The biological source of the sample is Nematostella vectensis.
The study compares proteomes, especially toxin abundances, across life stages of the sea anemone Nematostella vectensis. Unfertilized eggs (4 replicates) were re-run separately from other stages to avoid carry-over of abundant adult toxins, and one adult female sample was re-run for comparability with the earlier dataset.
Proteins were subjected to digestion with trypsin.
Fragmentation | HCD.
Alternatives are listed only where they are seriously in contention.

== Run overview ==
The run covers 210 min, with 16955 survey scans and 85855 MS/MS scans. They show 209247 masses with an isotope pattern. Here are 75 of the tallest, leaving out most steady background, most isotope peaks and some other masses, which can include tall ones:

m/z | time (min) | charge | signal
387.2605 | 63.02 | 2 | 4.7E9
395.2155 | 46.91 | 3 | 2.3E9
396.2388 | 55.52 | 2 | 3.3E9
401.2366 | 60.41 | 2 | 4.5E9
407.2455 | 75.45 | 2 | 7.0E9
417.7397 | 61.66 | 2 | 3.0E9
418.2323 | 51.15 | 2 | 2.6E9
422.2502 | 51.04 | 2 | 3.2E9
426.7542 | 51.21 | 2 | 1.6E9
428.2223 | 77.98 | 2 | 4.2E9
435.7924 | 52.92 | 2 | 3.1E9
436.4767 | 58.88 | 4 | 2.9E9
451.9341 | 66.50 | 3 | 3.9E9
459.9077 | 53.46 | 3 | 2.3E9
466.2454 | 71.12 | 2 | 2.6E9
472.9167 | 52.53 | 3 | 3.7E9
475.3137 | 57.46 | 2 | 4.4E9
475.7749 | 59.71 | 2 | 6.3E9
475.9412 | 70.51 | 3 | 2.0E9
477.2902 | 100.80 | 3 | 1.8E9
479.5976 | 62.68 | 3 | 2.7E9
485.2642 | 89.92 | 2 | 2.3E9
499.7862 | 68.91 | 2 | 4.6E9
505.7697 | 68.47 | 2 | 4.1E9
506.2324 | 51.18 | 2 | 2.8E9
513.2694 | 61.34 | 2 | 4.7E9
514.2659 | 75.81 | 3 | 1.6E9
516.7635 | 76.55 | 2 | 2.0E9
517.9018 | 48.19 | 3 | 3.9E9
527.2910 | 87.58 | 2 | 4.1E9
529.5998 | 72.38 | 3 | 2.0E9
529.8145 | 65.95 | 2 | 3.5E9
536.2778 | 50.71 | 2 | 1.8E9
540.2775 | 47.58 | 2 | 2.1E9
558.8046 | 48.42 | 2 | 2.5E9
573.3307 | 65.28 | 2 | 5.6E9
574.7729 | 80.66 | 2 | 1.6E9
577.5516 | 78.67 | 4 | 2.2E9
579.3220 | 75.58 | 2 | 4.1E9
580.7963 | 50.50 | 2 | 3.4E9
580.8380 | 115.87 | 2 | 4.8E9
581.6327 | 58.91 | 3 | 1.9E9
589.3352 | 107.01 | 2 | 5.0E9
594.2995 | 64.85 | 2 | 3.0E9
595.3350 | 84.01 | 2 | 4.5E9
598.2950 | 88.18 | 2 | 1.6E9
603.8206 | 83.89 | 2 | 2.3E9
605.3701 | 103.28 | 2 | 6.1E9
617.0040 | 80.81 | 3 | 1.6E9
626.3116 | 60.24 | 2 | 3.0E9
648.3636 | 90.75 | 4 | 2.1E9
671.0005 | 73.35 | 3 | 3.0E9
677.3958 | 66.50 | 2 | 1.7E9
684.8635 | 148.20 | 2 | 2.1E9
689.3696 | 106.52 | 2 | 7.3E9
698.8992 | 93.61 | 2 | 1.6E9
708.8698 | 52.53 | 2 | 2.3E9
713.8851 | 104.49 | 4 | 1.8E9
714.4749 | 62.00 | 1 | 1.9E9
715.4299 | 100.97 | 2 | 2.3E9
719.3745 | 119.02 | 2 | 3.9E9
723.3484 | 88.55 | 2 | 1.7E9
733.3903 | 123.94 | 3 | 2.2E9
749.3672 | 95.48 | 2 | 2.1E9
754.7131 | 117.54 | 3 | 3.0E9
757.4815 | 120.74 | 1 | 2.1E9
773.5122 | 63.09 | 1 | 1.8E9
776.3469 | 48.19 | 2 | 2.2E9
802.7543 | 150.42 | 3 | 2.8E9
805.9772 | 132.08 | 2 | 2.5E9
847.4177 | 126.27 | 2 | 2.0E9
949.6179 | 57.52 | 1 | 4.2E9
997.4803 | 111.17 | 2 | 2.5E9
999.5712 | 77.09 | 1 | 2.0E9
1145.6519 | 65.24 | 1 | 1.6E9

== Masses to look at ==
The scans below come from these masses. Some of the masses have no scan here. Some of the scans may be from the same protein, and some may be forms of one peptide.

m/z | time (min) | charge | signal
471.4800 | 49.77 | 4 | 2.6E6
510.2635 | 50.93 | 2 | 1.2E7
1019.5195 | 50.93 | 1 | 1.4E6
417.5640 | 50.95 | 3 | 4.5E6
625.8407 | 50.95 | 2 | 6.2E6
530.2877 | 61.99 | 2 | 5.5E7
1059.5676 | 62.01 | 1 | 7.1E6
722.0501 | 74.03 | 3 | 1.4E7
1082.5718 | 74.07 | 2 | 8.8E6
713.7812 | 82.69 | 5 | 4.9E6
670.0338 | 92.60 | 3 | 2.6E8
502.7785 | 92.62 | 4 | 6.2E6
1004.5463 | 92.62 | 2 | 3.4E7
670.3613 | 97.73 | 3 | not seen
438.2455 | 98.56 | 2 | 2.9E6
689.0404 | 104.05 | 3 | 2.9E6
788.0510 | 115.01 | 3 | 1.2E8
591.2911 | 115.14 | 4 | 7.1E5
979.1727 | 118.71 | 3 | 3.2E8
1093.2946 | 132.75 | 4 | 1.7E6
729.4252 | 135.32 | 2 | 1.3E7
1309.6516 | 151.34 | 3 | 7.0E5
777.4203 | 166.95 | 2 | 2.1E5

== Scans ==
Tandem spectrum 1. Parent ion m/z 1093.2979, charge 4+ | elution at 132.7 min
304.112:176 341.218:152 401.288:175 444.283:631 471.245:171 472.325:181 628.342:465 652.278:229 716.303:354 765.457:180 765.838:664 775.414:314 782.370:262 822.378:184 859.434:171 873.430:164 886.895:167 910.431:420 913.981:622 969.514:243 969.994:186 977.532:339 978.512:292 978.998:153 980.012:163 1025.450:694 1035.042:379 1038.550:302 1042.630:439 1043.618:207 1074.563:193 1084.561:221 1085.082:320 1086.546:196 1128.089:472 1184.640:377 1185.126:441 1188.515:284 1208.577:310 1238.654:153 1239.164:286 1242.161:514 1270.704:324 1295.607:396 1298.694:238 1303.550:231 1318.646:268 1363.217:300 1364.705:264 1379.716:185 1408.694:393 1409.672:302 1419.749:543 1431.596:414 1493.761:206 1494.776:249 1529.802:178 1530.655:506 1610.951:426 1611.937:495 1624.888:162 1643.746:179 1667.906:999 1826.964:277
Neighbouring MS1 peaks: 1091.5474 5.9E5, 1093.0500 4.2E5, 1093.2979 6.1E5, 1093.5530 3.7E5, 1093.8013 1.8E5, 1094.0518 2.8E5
Sequence: HLLSSDEGADYDQVIEIN[Deamidated]LSVLEPHVNGPFTPDLAHPISK via the M+2 peak
How sure: 90%
Not ruled out: -
Protein: aconitate hydratase (NEMVEDRAFT_v1g179073, A7RKR4)
Fragment ions:
304.112 176 ?
341.218 152 int(QVI)
401.288 175 ?
444.283 631 y4
471.245 171 int(IEIN[Deamidated])
472.325 181 ?
628.342 465 ?
652.278 229 b12^2
716.303 354 b13^2
765.457 180 y7
765.838 664 b14^2
775.414 314 ?
782.370 262 b7
822.378 184 b15^2
859.434 171 ?
873.430 164 ?
886.895 167 b16^2
910.431 420 b9
913.981 622 y17^2
969.514 243 y18-H2O^2
969.994 186 y18-NH3^2
977.532 339 y9
978.512 292 y18^2
978.998 153 ?
980.012 163 ?
1025.450 694 b10
1035.042 379 y19^2
1038.550 302 ?
1042.630 439 ?
1043.618 207 ?
1074.563 193 ?
1084.561 221 y20^2
1085.082 320 ?
1086.546 196 ?
1128.089 472 y21^2
1184.640 377 y22^2
1185.126 441 ?
1188.515 284 b11
1208.577 310 ?
1238.654 153 ?
1239.164 286 ?
1242.161 514 y23^2
1270.704 324 ?
1295.607 396 ?
1298.694 238 y24^2
1303.550 231 b12
1318.646 268 ?
1363.217 300 y25^2
1364.705 264 ?
1379.716 185 y13
1408.694 393 ?
1409.672 302 ?
1419.749 543 y26^2
1431.596 414 b13
1493.761 206 y14
1494.776 249 y14 13C
1529.802 178 ?
1530.655 506 b14
1610.951 426 ?
1611.937 495 ?
1624.888 162 ?
1643.746 179 b15
1667.906 999 ?
1826.964 277 y17

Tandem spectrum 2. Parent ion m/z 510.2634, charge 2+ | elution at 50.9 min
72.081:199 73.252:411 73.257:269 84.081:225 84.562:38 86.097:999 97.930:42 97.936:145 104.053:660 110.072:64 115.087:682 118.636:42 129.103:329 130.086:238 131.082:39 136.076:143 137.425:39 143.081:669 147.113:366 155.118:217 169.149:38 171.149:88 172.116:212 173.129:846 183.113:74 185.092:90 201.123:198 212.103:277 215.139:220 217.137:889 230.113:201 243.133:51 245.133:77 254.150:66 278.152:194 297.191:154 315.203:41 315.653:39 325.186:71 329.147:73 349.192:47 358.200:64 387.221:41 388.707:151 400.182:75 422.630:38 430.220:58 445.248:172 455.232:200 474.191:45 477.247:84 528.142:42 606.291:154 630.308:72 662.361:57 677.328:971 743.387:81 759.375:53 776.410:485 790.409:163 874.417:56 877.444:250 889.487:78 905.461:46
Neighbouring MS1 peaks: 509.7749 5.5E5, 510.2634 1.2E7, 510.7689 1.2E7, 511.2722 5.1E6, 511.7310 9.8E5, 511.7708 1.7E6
Sequence: AASIAEQAMK
How sure: 99%
Not ruled out: -
Protein: aconitate hydratase (NEMVEDRAFT_v1g179073, A7RKR4)
Fragment ions:
72.081 199 ?
73.252 411 ?
73.257 269 ?
84.081 225 immonium K-NH3
84.562 38 ?
86.097 999 immonium L/I
97.930 42 ?
97.936 145 ?
104.053 660 immonium M
110.072 64 ?
115.087 682 a2
118.636 42 ?
129.103 329 y1-H2O
130.086 238 y1-NH3
131.082 39 ?
136.076 143 ?
137.425 39 ?
143.081 669 b2
147.113 366 y1
155.118 217 ?
169.149 38 ?
171.149 88 ?
172.116 212 ?
173.129 846 int(SI-CO)
183.113 74 int(SI-H2O)
185.092 90 ?
201.123 198 int(SI)
212.103 277 b3-H2O
215.139 220 ?
217.137 889 ?
230.113 201 b3
243.133 51 ?
245.133 77 ?
254.150 66 ?
278.152 194 y2
297.191 154 ?
315.203 41 ?
315.653 39 ?
325.186 71 b4-H2O
329.147 73 int(AEQ)
349.192 47 y3
358.200 64 ?
387.221 41 ?
388.707 151 ?
400.182 75 int(AEQA)
422.630 38 ?
430.220 58 y8-H2O^2
445.248 172 ?
455.232 200 ?
474.191 45 ?
477.247 84 y4
528.142 42 ?
606.291 154 y5
630.308 72 ?
662.361 57 ?
677.328 971 y6
743.387 81 ?
759.375 53 ?
776.410 485 ?
790.409 163 y7
874.417 56 ?
877.444 250 y8
889.487 78 ?
905.461 46 ?

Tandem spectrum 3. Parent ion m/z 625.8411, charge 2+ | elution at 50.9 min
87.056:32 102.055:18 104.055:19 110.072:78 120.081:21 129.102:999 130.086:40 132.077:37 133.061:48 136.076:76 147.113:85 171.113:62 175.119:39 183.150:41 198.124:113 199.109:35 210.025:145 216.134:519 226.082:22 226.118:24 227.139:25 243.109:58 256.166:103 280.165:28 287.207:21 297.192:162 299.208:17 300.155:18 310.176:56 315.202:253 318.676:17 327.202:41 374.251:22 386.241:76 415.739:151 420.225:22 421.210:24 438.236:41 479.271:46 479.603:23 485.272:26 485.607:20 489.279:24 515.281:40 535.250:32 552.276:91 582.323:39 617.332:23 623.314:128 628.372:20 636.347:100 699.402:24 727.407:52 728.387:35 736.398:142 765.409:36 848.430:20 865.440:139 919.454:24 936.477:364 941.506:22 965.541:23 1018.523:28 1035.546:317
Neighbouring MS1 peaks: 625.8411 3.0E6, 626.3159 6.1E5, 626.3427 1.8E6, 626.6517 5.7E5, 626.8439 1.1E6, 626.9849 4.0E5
Sequence: SKVAELANQYK
How sure: 99%
Not ruled out: -
Protein: aconitate hydratase (NEMVEDRAFT_v1g179073, A7RKR4)
Fragment ions:
87.056 32 immonium N
102.055 18 immonium E
104.055 19 ?
110.072 78 ?
120.081 21 ?
129.102 999 y1-H2O
130.086 40 y1-NH3
132.077 37 ?
133.061 48 ?
136.076 76 immonium Y
147.113 85 y1
171.113 62 int(VA)
175.119 39 ?
183.150 41 ?
198.124 113 b2-H2O
199.109 35 b2-NH3
210.025 145 ?
216.134 519 b2
226.082 22 ?
226.118 24 ?
227.139 25 ?
243.109 58 int(NQ)
256.166 103 ?
280.165 28 ?
287.207 21 a3
297.192 162 b3-H2O
299.208 17 int(KVA)
300.155 18 int(VAE)
310.176 56 y2
315.202 253 b3
318.676 17 ?
327.202 41 ?
374.251 22 ?
386.241 76 b4
415.739 151 ?
420.225 22 y3-H2O
421.210 24 y3-NH3
438.236 41 y3
479.271 46 ?
479.603 23 ?
485.272 26 ?
485.607 20 ?
489.279 24 ?
515.281 40 b5
535.250 32 y4-NH3
552.276 91 y4
582.323 39 y10^2
617.332 23 parent-NH3^2
623.314 128 y5
628.372 20 b6
636.347 100 ?
699.402 24 b7
727.407 52 ?
728.387 35 ?
736.398 142 y6
765.409 36 ?
848.430 20 ?
865.440 139 y7
919.454 24 y8-NH3
936.477 364 y8
941.506 22 b9
965.541 23 ?
1018.523 28 y9-NH3
1035.546 317 y9

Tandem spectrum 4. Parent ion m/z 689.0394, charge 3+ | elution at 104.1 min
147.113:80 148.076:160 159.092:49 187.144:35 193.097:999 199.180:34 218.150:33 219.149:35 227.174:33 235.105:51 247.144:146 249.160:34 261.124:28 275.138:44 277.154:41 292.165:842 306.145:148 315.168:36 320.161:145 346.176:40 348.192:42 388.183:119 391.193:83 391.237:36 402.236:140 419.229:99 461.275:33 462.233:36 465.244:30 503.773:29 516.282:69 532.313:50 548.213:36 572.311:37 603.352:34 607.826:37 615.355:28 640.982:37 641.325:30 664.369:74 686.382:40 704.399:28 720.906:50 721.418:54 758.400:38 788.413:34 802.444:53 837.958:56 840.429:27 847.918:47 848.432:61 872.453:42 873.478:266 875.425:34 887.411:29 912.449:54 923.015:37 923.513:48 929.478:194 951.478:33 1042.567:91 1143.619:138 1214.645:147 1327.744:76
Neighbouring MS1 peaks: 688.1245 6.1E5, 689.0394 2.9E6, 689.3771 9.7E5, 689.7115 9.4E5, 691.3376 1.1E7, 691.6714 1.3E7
Sequence: [Carbamidomethyl]-YVAAYLLATLGNNKNPSAK
How sure: 80%
Not ruled out: none of these (20%)
Protein: Large ribosomal subunit protein P2 (NEMVEDRAFT_v1g160310, A7RLY2), if the peptide is right
Fragment ions:
147.113 80 y1
148.076 160 ?
159.092 49 ?
187.144 35 ?
193.097 999 a1
199.180 34 int(LL-CO)
218.150 33 y2
219.149 35 ?
227.174 33 int(LL)
235.105 51 ?
247.144 146 ?
249.160 34 int(YL-CO)
261.124 28 ?
275.138 44 ?
277.154 41 int(YL)
292.165 842 a2
306.145 148 int(AAY)
315.168 36 ?
320.161 145 b2
346.176 40 ?
348.192 42 int(AYL)
388.183 119 ?
391.193 83 b3
391.237 36 ?
402.236 140 y4
419.229 99 int(AAYL)
461.275 33 int(AYLL)
462.233 36 b4
465.244 30 y9^2
503.773 29 ?
516.282 69 y5
532.313 50 ?
548.213 36 ?
572.311 37 y11^2
603.352 34 ?
607.826 37 y12^2
615.355 28 ?
640.982 37 ?
641.325 30 ?
664.369 74 y13^2
686.382 40 ?
704.399 28 ?
720.906 50 y14^2
721.418 54 ?
758.400 38 ?
788.413 34 ?
802.444 53 y15^2
837.958 56 y16^2
840.429 27 ?
847.918 47 ?
848.432 61 ?
872.453 42 y8
873.478 266 y17^2
875.425 34 ?
887.411 29 ?
912.449 54 y9-NH3
923.015 37 y18^2
923.513 48 y18^2 13C
929.478 194 y9
951.478 33 b18-NH3^2
1042.567 91 y10
1143.619 138 y11
1214.645 147 y12
1327.744 76 y13

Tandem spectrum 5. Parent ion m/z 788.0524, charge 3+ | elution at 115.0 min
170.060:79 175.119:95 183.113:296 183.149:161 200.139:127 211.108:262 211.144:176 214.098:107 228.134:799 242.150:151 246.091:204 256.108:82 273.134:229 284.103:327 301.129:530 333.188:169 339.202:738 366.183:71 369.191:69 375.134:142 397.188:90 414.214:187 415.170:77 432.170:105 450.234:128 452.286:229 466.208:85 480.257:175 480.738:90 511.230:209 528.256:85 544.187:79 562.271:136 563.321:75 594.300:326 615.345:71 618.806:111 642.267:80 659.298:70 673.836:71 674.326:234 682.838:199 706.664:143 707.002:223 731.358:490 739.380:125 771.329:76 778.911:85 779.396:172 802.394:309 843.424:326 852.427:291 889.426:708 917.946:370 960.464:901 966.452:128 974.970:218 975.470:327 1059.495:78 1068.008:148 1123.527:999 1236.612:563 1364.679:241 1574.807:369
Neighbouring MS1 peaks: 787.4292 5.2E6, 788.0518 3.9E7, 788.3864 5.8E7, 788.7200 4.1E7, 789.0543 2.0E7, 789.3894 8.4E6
Sequence: LNWNMEPLQLYASAHNFGTR
How sure: 75%
Not ruled out: none of these (25%)
Fragment ions:
170.060 79 ?
175.119 95 y1
183.113 296 ?
183.149 161 int(PL-CO)
200.139 127 a2
211.108 262 b2-NH3
211.144 176 int(PL)
214.098 107 ?
228.134 799 b2
242.150 151 int(LQ)
246.091 204 int(NM)
256.108 82 ?
273.134 229 int(NW-CO)
284.103 327 ?
301.129 530 int(NW)
333.188 169 y3
339.202 738 int(PLQ)
366.183 71 y6^2
369.191 69 ?
375.134 142 int(NME)
397.188 90 b3-NH3
414.214 187 b3
415.170 77 int(NWN)
432.170 105 int(WNM)
450.234 128 ?
452.286 229 int(PLQL)
466.208 85 ?
480.257 175 y4
480.738 90 y9^2
511.230 209 b4-NH3
528.256 85 b4
544.187 79 ?
562.271 136 y10^2
563.321 75 ?
594.300 326 y5
615.345 71 int(PLQLY)
618.806 111 y11^2
642.267 80 b5-NH3
659.298 70 b5
673.836 71 y12-H2O^2
674.326 234 y12-NH3^2
682.838 199 y12^2
706.664 143 ?
707.002 223 ?
731.358 490 y6
739.380 125 y13^2
771.329 76 ?
778.911 85 ?
779.396 172 y14-NH3^2
802.394 309 y7
843.424 326 y15-H2O^2
852.427 291 y15^2
889.426 708 y8
917.946 370 y16^2
960.464 901 y9
966.452 128 y17-NH3^2
974.970 218 y17^2
975.470 327 y17^2 13C
1059.495 78 y18-NH3^2
1068.008 148 y18^2
1123.527 999 y10
1236.612 563 y11
1364.679 241 y12
1574.807 369 y14

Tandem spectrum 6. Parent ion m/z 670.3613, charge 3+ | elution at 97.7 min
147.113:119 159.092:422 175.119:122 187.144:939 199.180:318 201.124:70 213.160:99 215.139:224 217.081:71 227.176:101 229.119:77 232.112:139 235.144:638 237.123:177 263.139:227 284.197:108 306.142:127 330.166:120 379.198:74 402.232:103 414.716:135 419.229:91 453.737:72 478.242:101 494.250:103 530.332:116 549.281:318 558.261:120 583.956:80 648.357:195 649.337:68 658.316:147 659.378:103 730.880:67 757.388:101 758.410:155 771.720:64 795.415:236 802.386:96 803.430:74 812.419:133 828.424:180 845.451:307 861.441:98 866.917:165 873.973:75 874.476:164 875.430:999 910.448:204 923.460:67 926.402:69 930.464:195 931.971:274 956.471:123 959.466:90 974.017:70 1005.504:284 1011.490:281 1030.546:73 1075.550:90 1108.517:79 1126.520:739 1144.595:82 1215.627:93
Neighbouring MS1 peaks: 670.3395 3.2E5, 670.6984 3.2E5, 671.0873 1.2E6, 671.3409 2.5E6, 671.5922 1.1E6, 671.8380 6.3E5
Sequence: YVAAYLLATLGN[Deamidated]NKNPSAK
How sure: 70%
Not ruled out: none of these (30%)
Protein: Large ribosomal subunit protein P2 (NEMVEDRAFT_v1g160310, A7RLY2), if the peptide is right
Fragment ions:
147.113 119 y1
159.092 422 ?
175.119 122 ?
187.144 939 ?
199.180 318 ?
201.124 70 y2-NH3
213.160 99 ?
215.139 224 ?
217.081 71 ?
227.176 101 ?
229.119 77 ?
232.112 139 ?
235.144 638 a2
237.123 177 ?
263.139 227 b2
284.197 108 ?
306.142 127 int(AAY)
330.166 120 ?
379.198 74 ?
402.232 103 y4
414.716 135 ?
419.229 91 int(AAYL)
453.737 72 ?
478.242 101 ?
494.250 103 ?
530.332 116 ?
549.281 318 ?
558.261 120 ?
583.956 80 ?
648.357 195 ?
649.337 68 ?
658.316 147 ?
659.378 103 ?
730.880 67 ?
757.388 101 ?
758.410 155 y7
771.720 64 ?
795.415 236 b15-H2O^2
802.386 96 ?
803.430 74 ?
812.419 133 ?
828.424 180 ?
845.451 307 ?
861.441 98 ?
866.917 165 ?
873.973 75 y17^2
874.476 164 ?
875.430 999 ?
910.448 204 ?
923.460 67 b18-NH3^2
926.402 69 ?
930.464 195 y9
931.971 274 b18^2
956.471 123 ?
959.466 90 ?
974.017 70 ?
1005.504 284 ?
1011.490 281 ?
1030.546 73 ?
1075.550 90 ?
1108.517 79 ?
1126.520 739 ?
1144.595 82 y11
1215.627 93 y12

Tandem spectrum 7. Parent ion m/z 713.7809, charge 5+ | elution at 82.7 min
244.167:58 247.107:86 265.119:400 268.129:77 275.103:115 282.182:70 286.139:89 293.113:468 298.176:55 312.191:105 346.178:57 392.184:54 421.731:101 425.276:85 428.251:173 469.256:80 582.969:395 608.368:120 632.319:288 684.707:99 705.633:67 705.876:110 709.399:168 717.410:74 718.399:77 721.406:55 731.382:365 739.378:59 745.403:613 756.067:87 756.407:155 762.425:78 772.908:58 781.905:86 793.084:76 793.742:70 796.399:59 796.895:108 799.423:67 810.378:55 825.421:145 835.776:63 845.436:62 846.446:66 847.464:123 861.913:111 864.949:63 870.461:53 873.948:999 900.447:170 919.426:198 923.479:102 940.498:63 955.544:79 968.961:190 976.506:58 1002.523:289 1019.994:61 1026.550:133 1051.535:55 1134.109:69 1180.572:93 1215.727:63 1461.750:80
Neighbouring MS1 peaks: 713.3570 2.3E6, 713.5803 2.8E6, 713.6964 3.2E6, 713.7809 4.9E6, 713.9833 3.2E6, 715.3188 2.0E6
Sequence: HAFLYLPISQQDVTEQGIHGNPPALKPHTAVGK via the M+1 peak
How sure: 85%
Not ruled out: none of these (15%)
Protein: Suppressor of Ty 6 homolog (NEMVEDRAFT_v1g192816, A7SRR7)
Fragment ions:
244.167 58 ?
247.107 86 ?
265.119 400 ?
268.129 77 ?
275.103 115 ?
282.182 70 int(PAL)
286.139 89 ?
293.113 468 ?
298.176 55 int(PIS)
312.191 105 ?
346.178 57 ?
392.184 54 ?
421.731 101 b7^2
425.276 85 ?
428.251 173 ?
469.256 80 b4
582.969 395 ?
608.368 120 y12^2
632.319 288 b5
684.707 99 y20^3
705.633 67 ?
705.876 110 ?
709.399 168 y7
717.410 74 a6
718.399 77 ?
721.406 55 ?
731.382 365 ?
739.378 59 ?
745.403 613 b6
756.067 87 y22^3
756.407 155 y22^3 13C
762.425 78 y15^2
772.908 58 ?
781.905 86 ?
793.084 76 ?
793.742 70 ?
796.399 59 ?
796.895 108 ?
799.423 67 ?
810.378 55 ?
825.421 145 ?
835.776 63 ?
845.436 62 ?
846.446 66 ?
847.464 123 ?
861.913 111 ?
864.949 63 ?
870.461 53 y25^3
873.948 999 ?
900.447 170 ?
919.426 198 ?
923.479 102 ?
940.498 63 y27^3
955.544 79 b8
968.961 190 ?
976.506 58 ?
1002.523 289 ?
1019.994 61 ?
1026.550 133 y20^2
1051.535 55 ?
1134.109 69 ?
1180.572 93 ?
1215.727 63 y12
1461.750 80 ?

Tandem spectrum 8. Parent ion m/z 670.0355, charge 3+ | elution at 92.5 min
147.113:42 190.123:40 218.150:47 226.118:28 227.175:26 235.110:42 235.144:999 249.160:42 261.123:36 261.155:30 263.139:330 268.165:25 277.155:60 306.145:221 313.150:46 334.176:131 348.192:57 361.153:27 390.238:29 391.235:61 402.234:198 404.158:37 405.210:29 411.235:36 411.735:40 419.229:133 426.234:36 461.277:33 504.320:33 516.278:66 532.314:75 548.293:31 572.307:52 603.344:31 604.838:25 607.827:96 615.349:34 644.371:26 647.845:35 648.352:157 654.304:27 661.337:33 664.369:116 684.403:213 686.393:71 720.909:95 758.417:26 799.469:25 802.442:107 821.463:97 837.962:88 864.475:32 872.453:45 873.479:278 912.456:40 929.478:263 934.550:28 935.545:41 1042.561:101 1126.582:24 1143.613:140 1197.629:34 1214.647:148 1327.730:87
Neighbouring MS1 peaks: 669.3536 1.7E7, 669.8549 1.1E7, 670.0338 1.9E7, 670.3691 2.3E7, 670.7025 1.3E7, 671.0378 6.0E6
Sequence: YVAAYLLATLGNNKNPSAK
How sure: 99%
Not ruled out: -
Protein: Large ribosomal subunit protein P2 (NEMVEDRAFT_v1g160310, A7RLY2)
Fragment ions:
147.113 42 y1
190.123 40 ?
218.150 47 y2
226.118 28 ?
227.175 26 int(LL)
235.110 42 ?
235.144 999 a2
249.160 42 int(YL-CO)
261.123 36 ?
261.155 30 ?
263.139 330 b2
268.165 25 ?
277.155 60 int(YL)
306.145 221 int(AAY)
313.150 46 ?
334.176 131 b3
348.192 57 int(AYL)
361.153 27 ?
390.238 29 int(YLL)
391.235 61 ?
402.234 198 y4
404.158 37 ?
405.210 29 b4
411.235 36 ?
411.735 40 ?
419.229 133 int(AAYL)
426.234 36 ?
461.277 33 int(AYLL)
504.320 33 ?
516.278 66 y5
532.314 75 ?
548.293 31 ?
572.307 52 y11^2
603.344 31 ?
604.838 25 ?
607.827 96 y12^2
615.349 34 ?
644.371 26 y6
647.845 35 ?
648.352 157 ?
654.304 27 ?
661.337 33 ?
664.369 116 y13^2
684.403 213 ?
686.393 71 ?
720.909 95 y14^2
758.417 26 y7
799.469 25 ?
802.442 107 y15^2
821.463 97 ?
837.962 88 y16^2
864.475 32 y17-H2O^2
872.453 45 y8
873.479 278 y17^2
912.456 40 y9-NH3
929.478 263 y9
934.550 28 ?
935.545 41 ?
1042.561 101 y10
1126.582 24 y11-NH3
1143.613 140 y11
1197.629 34 y12-NH3
1214.647 148 y12
1327.730 87 y13

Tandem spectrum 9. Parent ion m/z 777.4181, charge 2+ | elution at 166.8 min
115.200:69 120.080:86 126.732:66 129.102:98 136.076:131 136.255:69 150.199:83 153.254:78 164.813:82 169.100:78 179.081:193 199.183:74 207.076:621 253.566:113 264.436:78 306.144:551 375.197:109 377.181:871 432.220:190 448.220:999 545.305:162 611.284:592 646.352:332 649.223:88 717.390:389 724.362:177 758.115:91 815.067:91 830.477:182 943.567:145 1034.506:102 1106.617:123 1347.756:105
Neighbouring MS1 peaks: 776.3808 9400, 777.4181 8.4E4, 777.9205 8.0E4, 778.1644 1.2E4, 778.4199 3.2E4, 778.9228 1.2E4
Sequence: [Carbamyl]-YVAAYLLATLGNNK
How sure: 90%
Not ruled out: -
Protein: Large ribosomal subunit protein P2 (NEMVEDRAFT_v1g160310, A7RLY2)
Fragment ions:
115.200 69 ?
120.080 86 ?
126.732 66 ?
129.102 98 y1-H2O
136.076 131 immonium Y
136.255 69 ?
150.199 83 ?
153.254 78 ?
164.813 82 ?
169.100 78 ?
179.081 193 a1
199.183 74 ?
207.076 621 b1
253.566 113 ?
264.436 78 ?
306.144 551 b2
375.197 109 y3
377.181 871 b3
432.220 190 y4
448.220 999 b4
545.305 162 y5
611.284 592 b5
646.352 332 y6
649.223 88 ?
717.390 389 y7
724.362 177 b6
758.115 91 ?
815.067 91 ?
830.477 182 y8
943.567 145 y9
1034.506 102 ?
1106.617 123 y10
1347.756 105 y13

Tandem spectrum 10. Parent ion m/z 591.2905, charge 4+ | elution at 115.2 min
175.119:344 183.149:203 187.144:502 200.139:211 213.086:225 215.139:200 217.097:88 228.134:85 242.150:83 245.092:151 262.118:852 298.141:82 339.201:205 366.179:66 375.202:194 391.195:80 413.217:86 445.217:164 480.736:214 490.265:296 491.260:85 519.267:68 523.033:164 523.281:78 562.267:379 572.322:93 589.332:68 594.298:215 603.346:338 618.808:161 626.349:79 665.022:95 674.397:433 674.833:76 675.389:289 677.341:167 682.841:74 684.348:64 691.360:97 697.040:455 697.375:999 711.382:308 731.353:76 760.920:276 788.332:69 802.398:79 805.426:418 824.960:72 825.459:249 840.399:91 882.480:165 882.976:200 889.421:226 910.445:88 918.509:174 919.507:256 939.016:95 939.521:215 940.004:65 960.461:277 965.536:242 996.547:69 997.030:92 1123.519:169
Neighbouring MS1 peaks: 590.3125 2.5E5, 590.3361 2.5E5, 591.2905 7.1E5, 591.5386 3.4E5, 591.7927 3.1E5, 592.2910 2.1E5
Sequence: LNWNMEPLQLYASAHNFGTR
How sure: 75%
Not ruled out: none of these (25%)
Fragment ions:
175.119 344 y1
183.149 203 ?
187.144 502 ?
200.139 211 a2
213.086 225 ?
215.139 200 ?
217.097 88 ?
228.134 85 b2
242.150 83 ?
245.092 151 ?
262.118 852 ?
298.141 82 ?
339.201 205 int(PLQ)
366.179 66 y6^2
375.202 194 ?
391.195 80 ?
413.217 86 ?
445.217 164 y8^2
480.736 214 y9^2
490.265 296 ?
491.260 85 ?
519.267 68 ?
523.033 164 ?
523.281 78 ?
562.267 379 y10^2
572.322 93 ?
589.332 68 ?
594.298 215 y5
603.346 338 ?
618.808 161 y11^2
626.349 79 ?
665.022 95 ?
674.397 433 ?
674.833 76 ?
675.389 289 ?
677.341 167 ?
682.841 74 y12^2
684.348 64 ?
691.360 97 ?
697.040 455 ?
697.375 999 ?
711.382 308 ?
731.353 76 y6
760.920 276 ?
788.332 69 b6
802.398 79 y7
805.426 418 ?
824.960 72 ?
825.459 249 ?
840.399 91 ?
882.480 165 ?
882.976 200 ?
889.421 226 y8
910.445 88 ?
918.509 174 ?
919.507 256 ?
939.016 95 ?
939.521 215 ?
940.004 65 ?
960.461 277 y9
965.536 242 ?
996.547 69 ?
997.030 92 ?
1123.519 169 y10

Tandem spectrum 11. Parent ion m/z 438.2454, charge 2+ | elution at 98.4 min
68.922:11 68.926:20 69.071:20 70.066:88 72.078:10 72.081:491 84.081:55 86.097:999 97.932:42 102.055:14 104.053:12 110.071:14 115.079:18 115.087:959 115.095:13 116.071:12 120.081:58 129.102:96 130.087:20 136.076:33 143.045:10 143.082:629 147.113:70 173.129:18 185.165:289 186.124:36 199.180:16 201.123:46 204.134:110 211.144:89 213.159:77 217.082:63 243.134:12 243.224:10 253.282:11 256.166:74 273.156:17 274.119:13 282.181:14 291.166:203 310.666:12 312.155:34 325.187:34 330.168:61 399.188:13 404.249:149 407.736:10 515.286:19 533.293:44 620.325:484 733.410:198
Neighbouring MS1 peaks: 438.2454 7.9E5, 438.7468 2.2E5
Sequence: [Carbamyl]-VISELSGK
How sure: 90%
Not ruled out: -
Protein: Large ribosomal subunit protein P2 (NEMVEDRAFT_v1g160310, A7RLY2)
Fragment ions:
68.922 11 ?
68.926 20 ?
69.071 20 ?
70.066 88 ?
72.078 10 ?
72.081 491 immonium V
84.081 55 immonium K-NH3
86.097 999 immonium L/I
97.932 42 ?
102.055 14 immonium E
104.053 12 ?
110.071 14 ?
115.079 18 ?
115.087 959 a1
115.095 13 ?
116.071 12 ?
120.081 58 ?
129.102 96 y1-H2O
130.087 20 y1-NH3
136.076 33 ?
143.045 10 ?
143.082 629 b1
147.113 70 y1
173.129 18 int(IS-CO)
185.165 289 ?
186.124 36 y2-H2O
199.180 16 ?
201.123 46 int(IS)
204.134 110 y2
211.144 89 ?
213.159 77 ?
217.082 63 int(SE)
243.134 12 int(EL)
243.224 10 ?
253.282 11 ?
256.166 74 b2
273.156 17 y3-H2O
274.119 13 ?
282.181 14 ?
291.166 203 y3
310.666 12 y6^2
312.155 34 int(ISE-H2O)
325.187 34 b3-H2O
330.168 61 int(ISE)
399.188 13 ?
404.249 149 y4
407.736 10 ?
515.286 19 y5-H2O
533.293 44 y5
620.325 484 y6
733.410 198 y7

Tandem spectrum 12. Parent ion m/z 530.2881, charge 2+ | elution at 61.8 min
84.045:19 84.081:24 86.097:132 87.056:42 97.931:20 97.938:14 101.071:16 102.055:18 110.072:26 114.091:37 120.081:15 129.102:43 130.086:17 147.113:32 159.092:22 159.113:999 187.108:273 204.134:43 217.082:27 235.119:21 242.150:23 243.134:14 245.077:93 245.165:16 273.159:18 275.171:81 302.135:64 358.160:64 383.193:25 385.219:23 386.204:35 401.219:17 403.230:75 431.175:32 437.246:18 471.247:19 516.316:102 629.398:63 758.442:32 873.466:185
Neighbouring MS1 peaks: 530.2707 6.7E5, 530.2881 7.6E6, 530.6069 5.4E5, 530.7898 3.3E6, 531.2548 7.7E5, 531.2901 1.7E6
Sequence: SVDEIIQAGK
How sure: 99%
Not ruled out: -
Protein: Large ribosomal subunit protein P2 (NEMVEDRAFT_v1g160310, A7RLY2)
Fragment ions:
84.045 19 immonium E-H2O
84.081 24 immonium K-NH3
86.097 132 immonium L/I
87.056 42 ?
97.931 20 ?
97.938 14 ?
101.071 16 immonium Q
102.055 18 immonium E
110.072 26 ?
114.091 37 ?
120.081 15 ?
129.102 43 y1-H2O
130.086 17 y1-NH3
147.113 32 y1
159.092 22 ?
159.113 999 a2
187.108 273 b2
204.134 43 y2
217.082 27 int(DE-CO)
235.119 21 ?
242.150 23 int(IQ)
243.134 14 int(EI)
245.077 93 int(DE)
245.165 16 ?
273.159 18 ?
275.171 81 y3
302.135 64 b3
358.160 64 int(DEI)
383.193 25 ?
385.219 23 y4-H2O
386.204 35 y4-NH3
401.219 17 ?
403.230 75 y4
431.175 32 b4
437.246 18 ?
471.247 19 int(DEII)
516.316 102 y5
629.398 63 y6
758.442 32 y7
873.466 185 y8

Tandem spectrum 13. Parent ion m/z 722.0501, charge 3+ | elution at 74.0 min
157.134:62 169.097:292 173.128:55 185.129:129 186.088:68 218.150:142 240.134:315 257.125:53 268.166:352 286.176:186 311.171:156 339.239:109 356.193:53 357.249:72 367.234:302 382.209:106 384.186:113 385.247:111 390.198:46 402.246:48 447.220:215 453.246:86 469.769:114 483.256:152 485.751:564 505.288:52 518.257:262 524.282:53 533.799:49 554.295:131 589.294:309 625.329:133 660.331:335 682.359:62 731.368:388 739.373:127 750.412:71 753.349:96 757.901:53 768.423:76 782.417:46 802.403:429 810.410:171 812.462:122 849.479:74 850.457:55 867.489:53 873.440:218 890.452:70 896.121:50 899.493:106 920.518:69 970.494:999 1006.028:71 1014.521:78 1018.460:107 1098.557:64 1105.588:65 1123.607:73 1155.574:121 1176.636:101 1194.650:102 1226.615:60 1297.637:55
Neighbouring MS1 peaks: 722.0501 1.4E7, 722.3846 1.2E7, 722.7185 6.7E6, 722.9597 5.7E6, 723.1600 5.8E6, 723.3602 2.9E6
Sequence: LATVPTGGAVAAGGAPAAAAAGGDAKA
How sure: 99%
Not ruled out: -
Protein: Large ribosomal subunit protein P2 (NEMVEDRAFT_v1g160310, A7RLY2)
Fragment ions:
157.134 62 a2
169.097 292 int(AP)
173.128 55 ?
185.129 129 b2
186.088 68 int(GGA)
218.150 142 y2
240.134 315 int(APA)
257.125 53 int(AAGG)
268.166 352 b3-H2O
286.176 186 b3
311.171 156 int(APAA)
339.239 109 ?
356.193 53 ?
357.249 72 a4
367.234 302 b4-H2O
382.209 106 int(PAAAA)
384.186 113 int(PTGGA)
385.247 111 b4
390.198 46 ?
402.246 48 ?
447.220 215 ?
453.246 86 int(PAAAAA)
469.769 114 ?
483.256 152 int(PTGGAV)
485.751 564 y12^2
505.288 52 ?
518.257 262 y6
524.282 53 ?
533.799 49 ?
554.295 131 ?
589.294 309 y7
625.329 133 ?
660.331 335 y8
682.359 62 ?
731.368 388 y9
739.373 127 ?
750.412 71 b9-H2O
753.349 96 ?
757.901 53 ?
768.423 76 b9
782.417 46 ?
802.403 429 y10
810.410 171 ?
812.462 122 ?
849.479 74 b10-H2O
850.457 55 ?
867.489 53 b10
873.440 218 y11
890.452 70 y23^2
896.121 50 ?
899.493 106 ?
920.518 69 b11-H2O
970.494 999 y12
1006.028 71 ?
1014.521 78 ?
1018.460 107 ?
1098.557 64 y14
1105.588 65 ?
1123.607 73 b14
1155.574 121 y15
1176.636 101 b15-H2O
1194.650 102 b15
1226.615 60 y16
1297.637 55 y17

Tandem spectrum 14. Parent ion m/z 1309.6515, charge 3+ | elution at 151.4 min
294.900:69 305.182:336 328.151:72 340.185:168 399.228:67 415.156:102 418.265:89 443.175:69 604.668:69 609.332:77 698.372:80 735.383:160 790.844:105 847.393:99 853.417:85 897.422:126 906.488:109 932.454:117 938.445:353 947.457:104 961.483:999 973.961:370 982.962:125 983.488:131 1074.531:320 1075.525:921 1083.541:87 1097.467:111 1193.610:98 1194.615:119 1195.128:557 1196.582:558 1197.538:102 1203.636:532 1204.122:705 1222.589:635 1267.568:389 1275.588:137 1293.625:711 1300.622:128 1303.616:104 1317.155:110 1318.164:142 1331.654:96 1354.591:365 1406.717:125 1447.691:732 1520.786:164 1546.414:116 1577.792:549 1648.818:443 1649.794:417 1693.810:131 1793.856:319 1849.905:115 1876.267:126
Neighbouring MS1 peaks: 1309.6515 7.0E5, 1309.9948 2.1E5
Sequence: NDANPETHAFVASPEIVTALSIAGNLAFNPETDTLTGK via the M+1 peak
How sure: 98%
Not ruled out: -
Protein: aconitate hydratase (NEMVEDRAFT_v1g179073, A7RKR4)
Fragment ions:
294.900 69 ?
305.182 336 y3
328.151 72 int(PET)
340.185 168 int(PEI)
399.228 67 ?
415.156 102 b4
418.265 89 y4
443.175 69 int(PETD)
604.668 69 ?
609.332 77 ?
698.372 80 ?
735.383 160 y7
790.844 105 b15^2
847.393 99 b16^2
853.417 85 ?
897.422 126 ?
906.488 109 ?
932.454 117 ?
938.445 353 b18-H2O^2
947.457 104 b18^2
961.483 999 y9
973.961 370 b19-H2O^2
982.962 125 b19^2
983.488 131 ?
1074.531 320 b21-NH3^2
1075.525 921 y10
1083.541 87 ?
1097.467 111 b10
1193.610 98 ?
1194.615 119 b24-H2O^2
1195.128 557 ?
1196.582 558 ?
1197.538 102 ?
1203.636 532 ?
1204.122 705 ?
1222.589 635 y11
1267.568 389 b12
1275.588 137 ?
1293.625 711 y12
1300.622 128 ?
1303.616 104 ?
1317.155 110 b26^2
1318.164 142 ?
1331.654 96 ?
1354.591 365 b13
1406.717 125 y13
1447.691 732 ?
1520.786 164 y14
1546.414 116 ?
1577.792 549 y15
1648.818 443 y16
1649.794 417 ?
1693.810 131 b16
1793.856 319 ?
1849.905 115 ?
1876.267 126 ?

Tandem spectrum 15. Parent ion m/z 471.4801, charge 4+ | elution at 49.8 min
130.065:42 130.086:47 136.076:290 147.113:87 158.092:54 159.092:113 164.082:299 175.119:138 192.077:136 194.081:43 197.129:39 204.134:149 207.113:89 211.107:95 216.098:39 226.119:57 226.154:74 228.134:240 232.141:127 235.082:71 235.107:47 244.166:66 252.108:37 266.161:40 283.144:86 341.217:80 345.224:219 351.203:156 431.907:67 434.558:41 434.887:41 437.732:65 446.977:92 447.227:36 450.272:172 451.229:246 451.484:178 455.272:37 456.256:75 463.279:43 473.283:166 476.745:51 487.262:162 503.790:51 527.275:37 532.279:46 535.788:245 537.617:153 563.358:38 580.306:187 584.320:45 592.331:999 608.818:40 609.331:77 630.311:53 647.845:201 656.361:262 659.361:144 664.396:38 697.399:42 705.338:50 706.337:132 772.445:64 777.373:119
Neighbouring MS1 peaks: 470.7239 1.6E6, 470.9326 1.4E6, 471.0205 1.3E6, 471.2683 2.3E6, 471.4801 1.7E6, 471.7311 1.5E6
Sequence: not identified

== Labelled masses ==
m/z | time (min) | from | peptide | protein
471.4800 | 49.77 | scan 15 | unlabelled | -
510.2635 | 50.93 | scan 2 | AASIAEQAMK | aconitate hydratase (A7RKR4)
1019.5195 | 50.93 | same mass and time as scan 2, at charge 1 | AASIAEQAMK | aconitate hydratase (A7RKR4)
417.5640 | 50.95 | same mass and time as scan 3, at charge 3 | SKVAELANQYK | aconitate hydratase (A7RKR4)
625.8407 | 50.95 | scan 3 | SKVAELANQYK | aconitate hydratase (A7RKR4)
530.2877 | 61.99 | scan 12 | SVDEIIQAGK | Large ribosomal subunit protein P2 (A7RLY2)
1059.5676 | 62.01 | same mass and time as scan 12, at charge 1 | SVDEIIQAGK | Large ribosomal subunit protein P2 (A7RLY2)
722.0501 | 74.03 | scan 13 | LATVPTGGAVAAGGAPAAAAAGGDAKA | Large ribosomal subunit protein P2 (A7RLY2)
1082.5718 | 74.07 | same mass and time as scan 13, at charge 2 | LATVPTGGAVAAGGAPAAAAAGGDAKA | Large ribosomal subunit protein P2 (A7RLY2)
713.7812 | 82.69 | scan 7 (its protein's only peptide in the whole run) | HAFLYLPISQQDVTEQGIHGNPPALKPHTAVGK via the M+1 peak | Suppressor of Ty 6 homolog (A7SRR7) (rests on one peptide)
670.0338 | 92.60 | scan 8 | YVAAYLLATLGNNKNPSAK | Large ribosomal subunit protein P2 (A7RLY2)
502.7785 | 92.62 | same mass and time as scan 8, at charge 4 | YVAAYLLATLGNNKNPSAK | Large ribosomal subunit protein P2 (A7RLY2)
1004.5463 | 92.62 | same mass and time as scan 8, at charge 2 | YVAAYLLATLGNNKNPSAK | Large ribosomal subunit protein P2 (A7RLY2)
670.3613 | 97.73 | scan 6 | YVAAYLLATLGN[Deamidated]NKNPSAK (uncertain) | Large ribosomal subunit protein P2 (A7RLY2), if the peptide is right
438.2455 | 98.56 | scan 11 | [Carbamyl]-VISELSGK | Large ribosomal subunit protein P2 (A7RLY2)
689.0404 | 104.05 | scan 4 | [Carbamidomethyl]-YVAAYLLATLGNNKNPSAK (uncertain) | Large ribosomal subunit protein P2 (A7RLY2), if the peptide is right
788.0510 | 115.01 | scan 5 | LNWNMEPLQLYASAHNFGTR (uncertain) | -
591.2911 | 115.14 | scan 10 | LNWNMEPLQLYASAHNFGTR (uncertain) | -
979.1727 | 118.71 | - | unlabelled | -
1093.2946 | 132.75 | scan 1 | HLLSSDEGADYDQVIEIN[Deamidated]LSVLEPHVNGPFTPDLAHPISK via the M+2 peak | aconitate hydratase (A7RKR4)
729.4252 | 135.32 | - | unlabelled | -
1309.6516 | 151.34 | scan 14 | NDANPETHAFVASPEIVTALSIAGNLAFNPETDTLTGK via the M+1 peak | aconitate hydratase (A7RKR4)
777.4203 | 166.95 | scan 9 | [Carbamyl]-YVAAYLLATLGNNK | Large ribosomal subunit protein P2 (A7RLY2)

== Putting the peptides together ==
- Scans 1, 2, 3 and 14: 4 peptides of aconitate hydratase (NEMVEDRAFT_v1g179073, A7RKR4). These scans cover residues 216-266, 299-308 and 383-420 of its 681 residues.
- Scans 8, 9, 11, 12 and 13: 5 peptides of Large ribosomal subunit protein P2 (NEMVEDRAFT_v1g160310, A7RLY2). These scans cover residues 3-21, 42-59 and 62-88 of its 113 residues. Scans 4 and 6 may belong here too.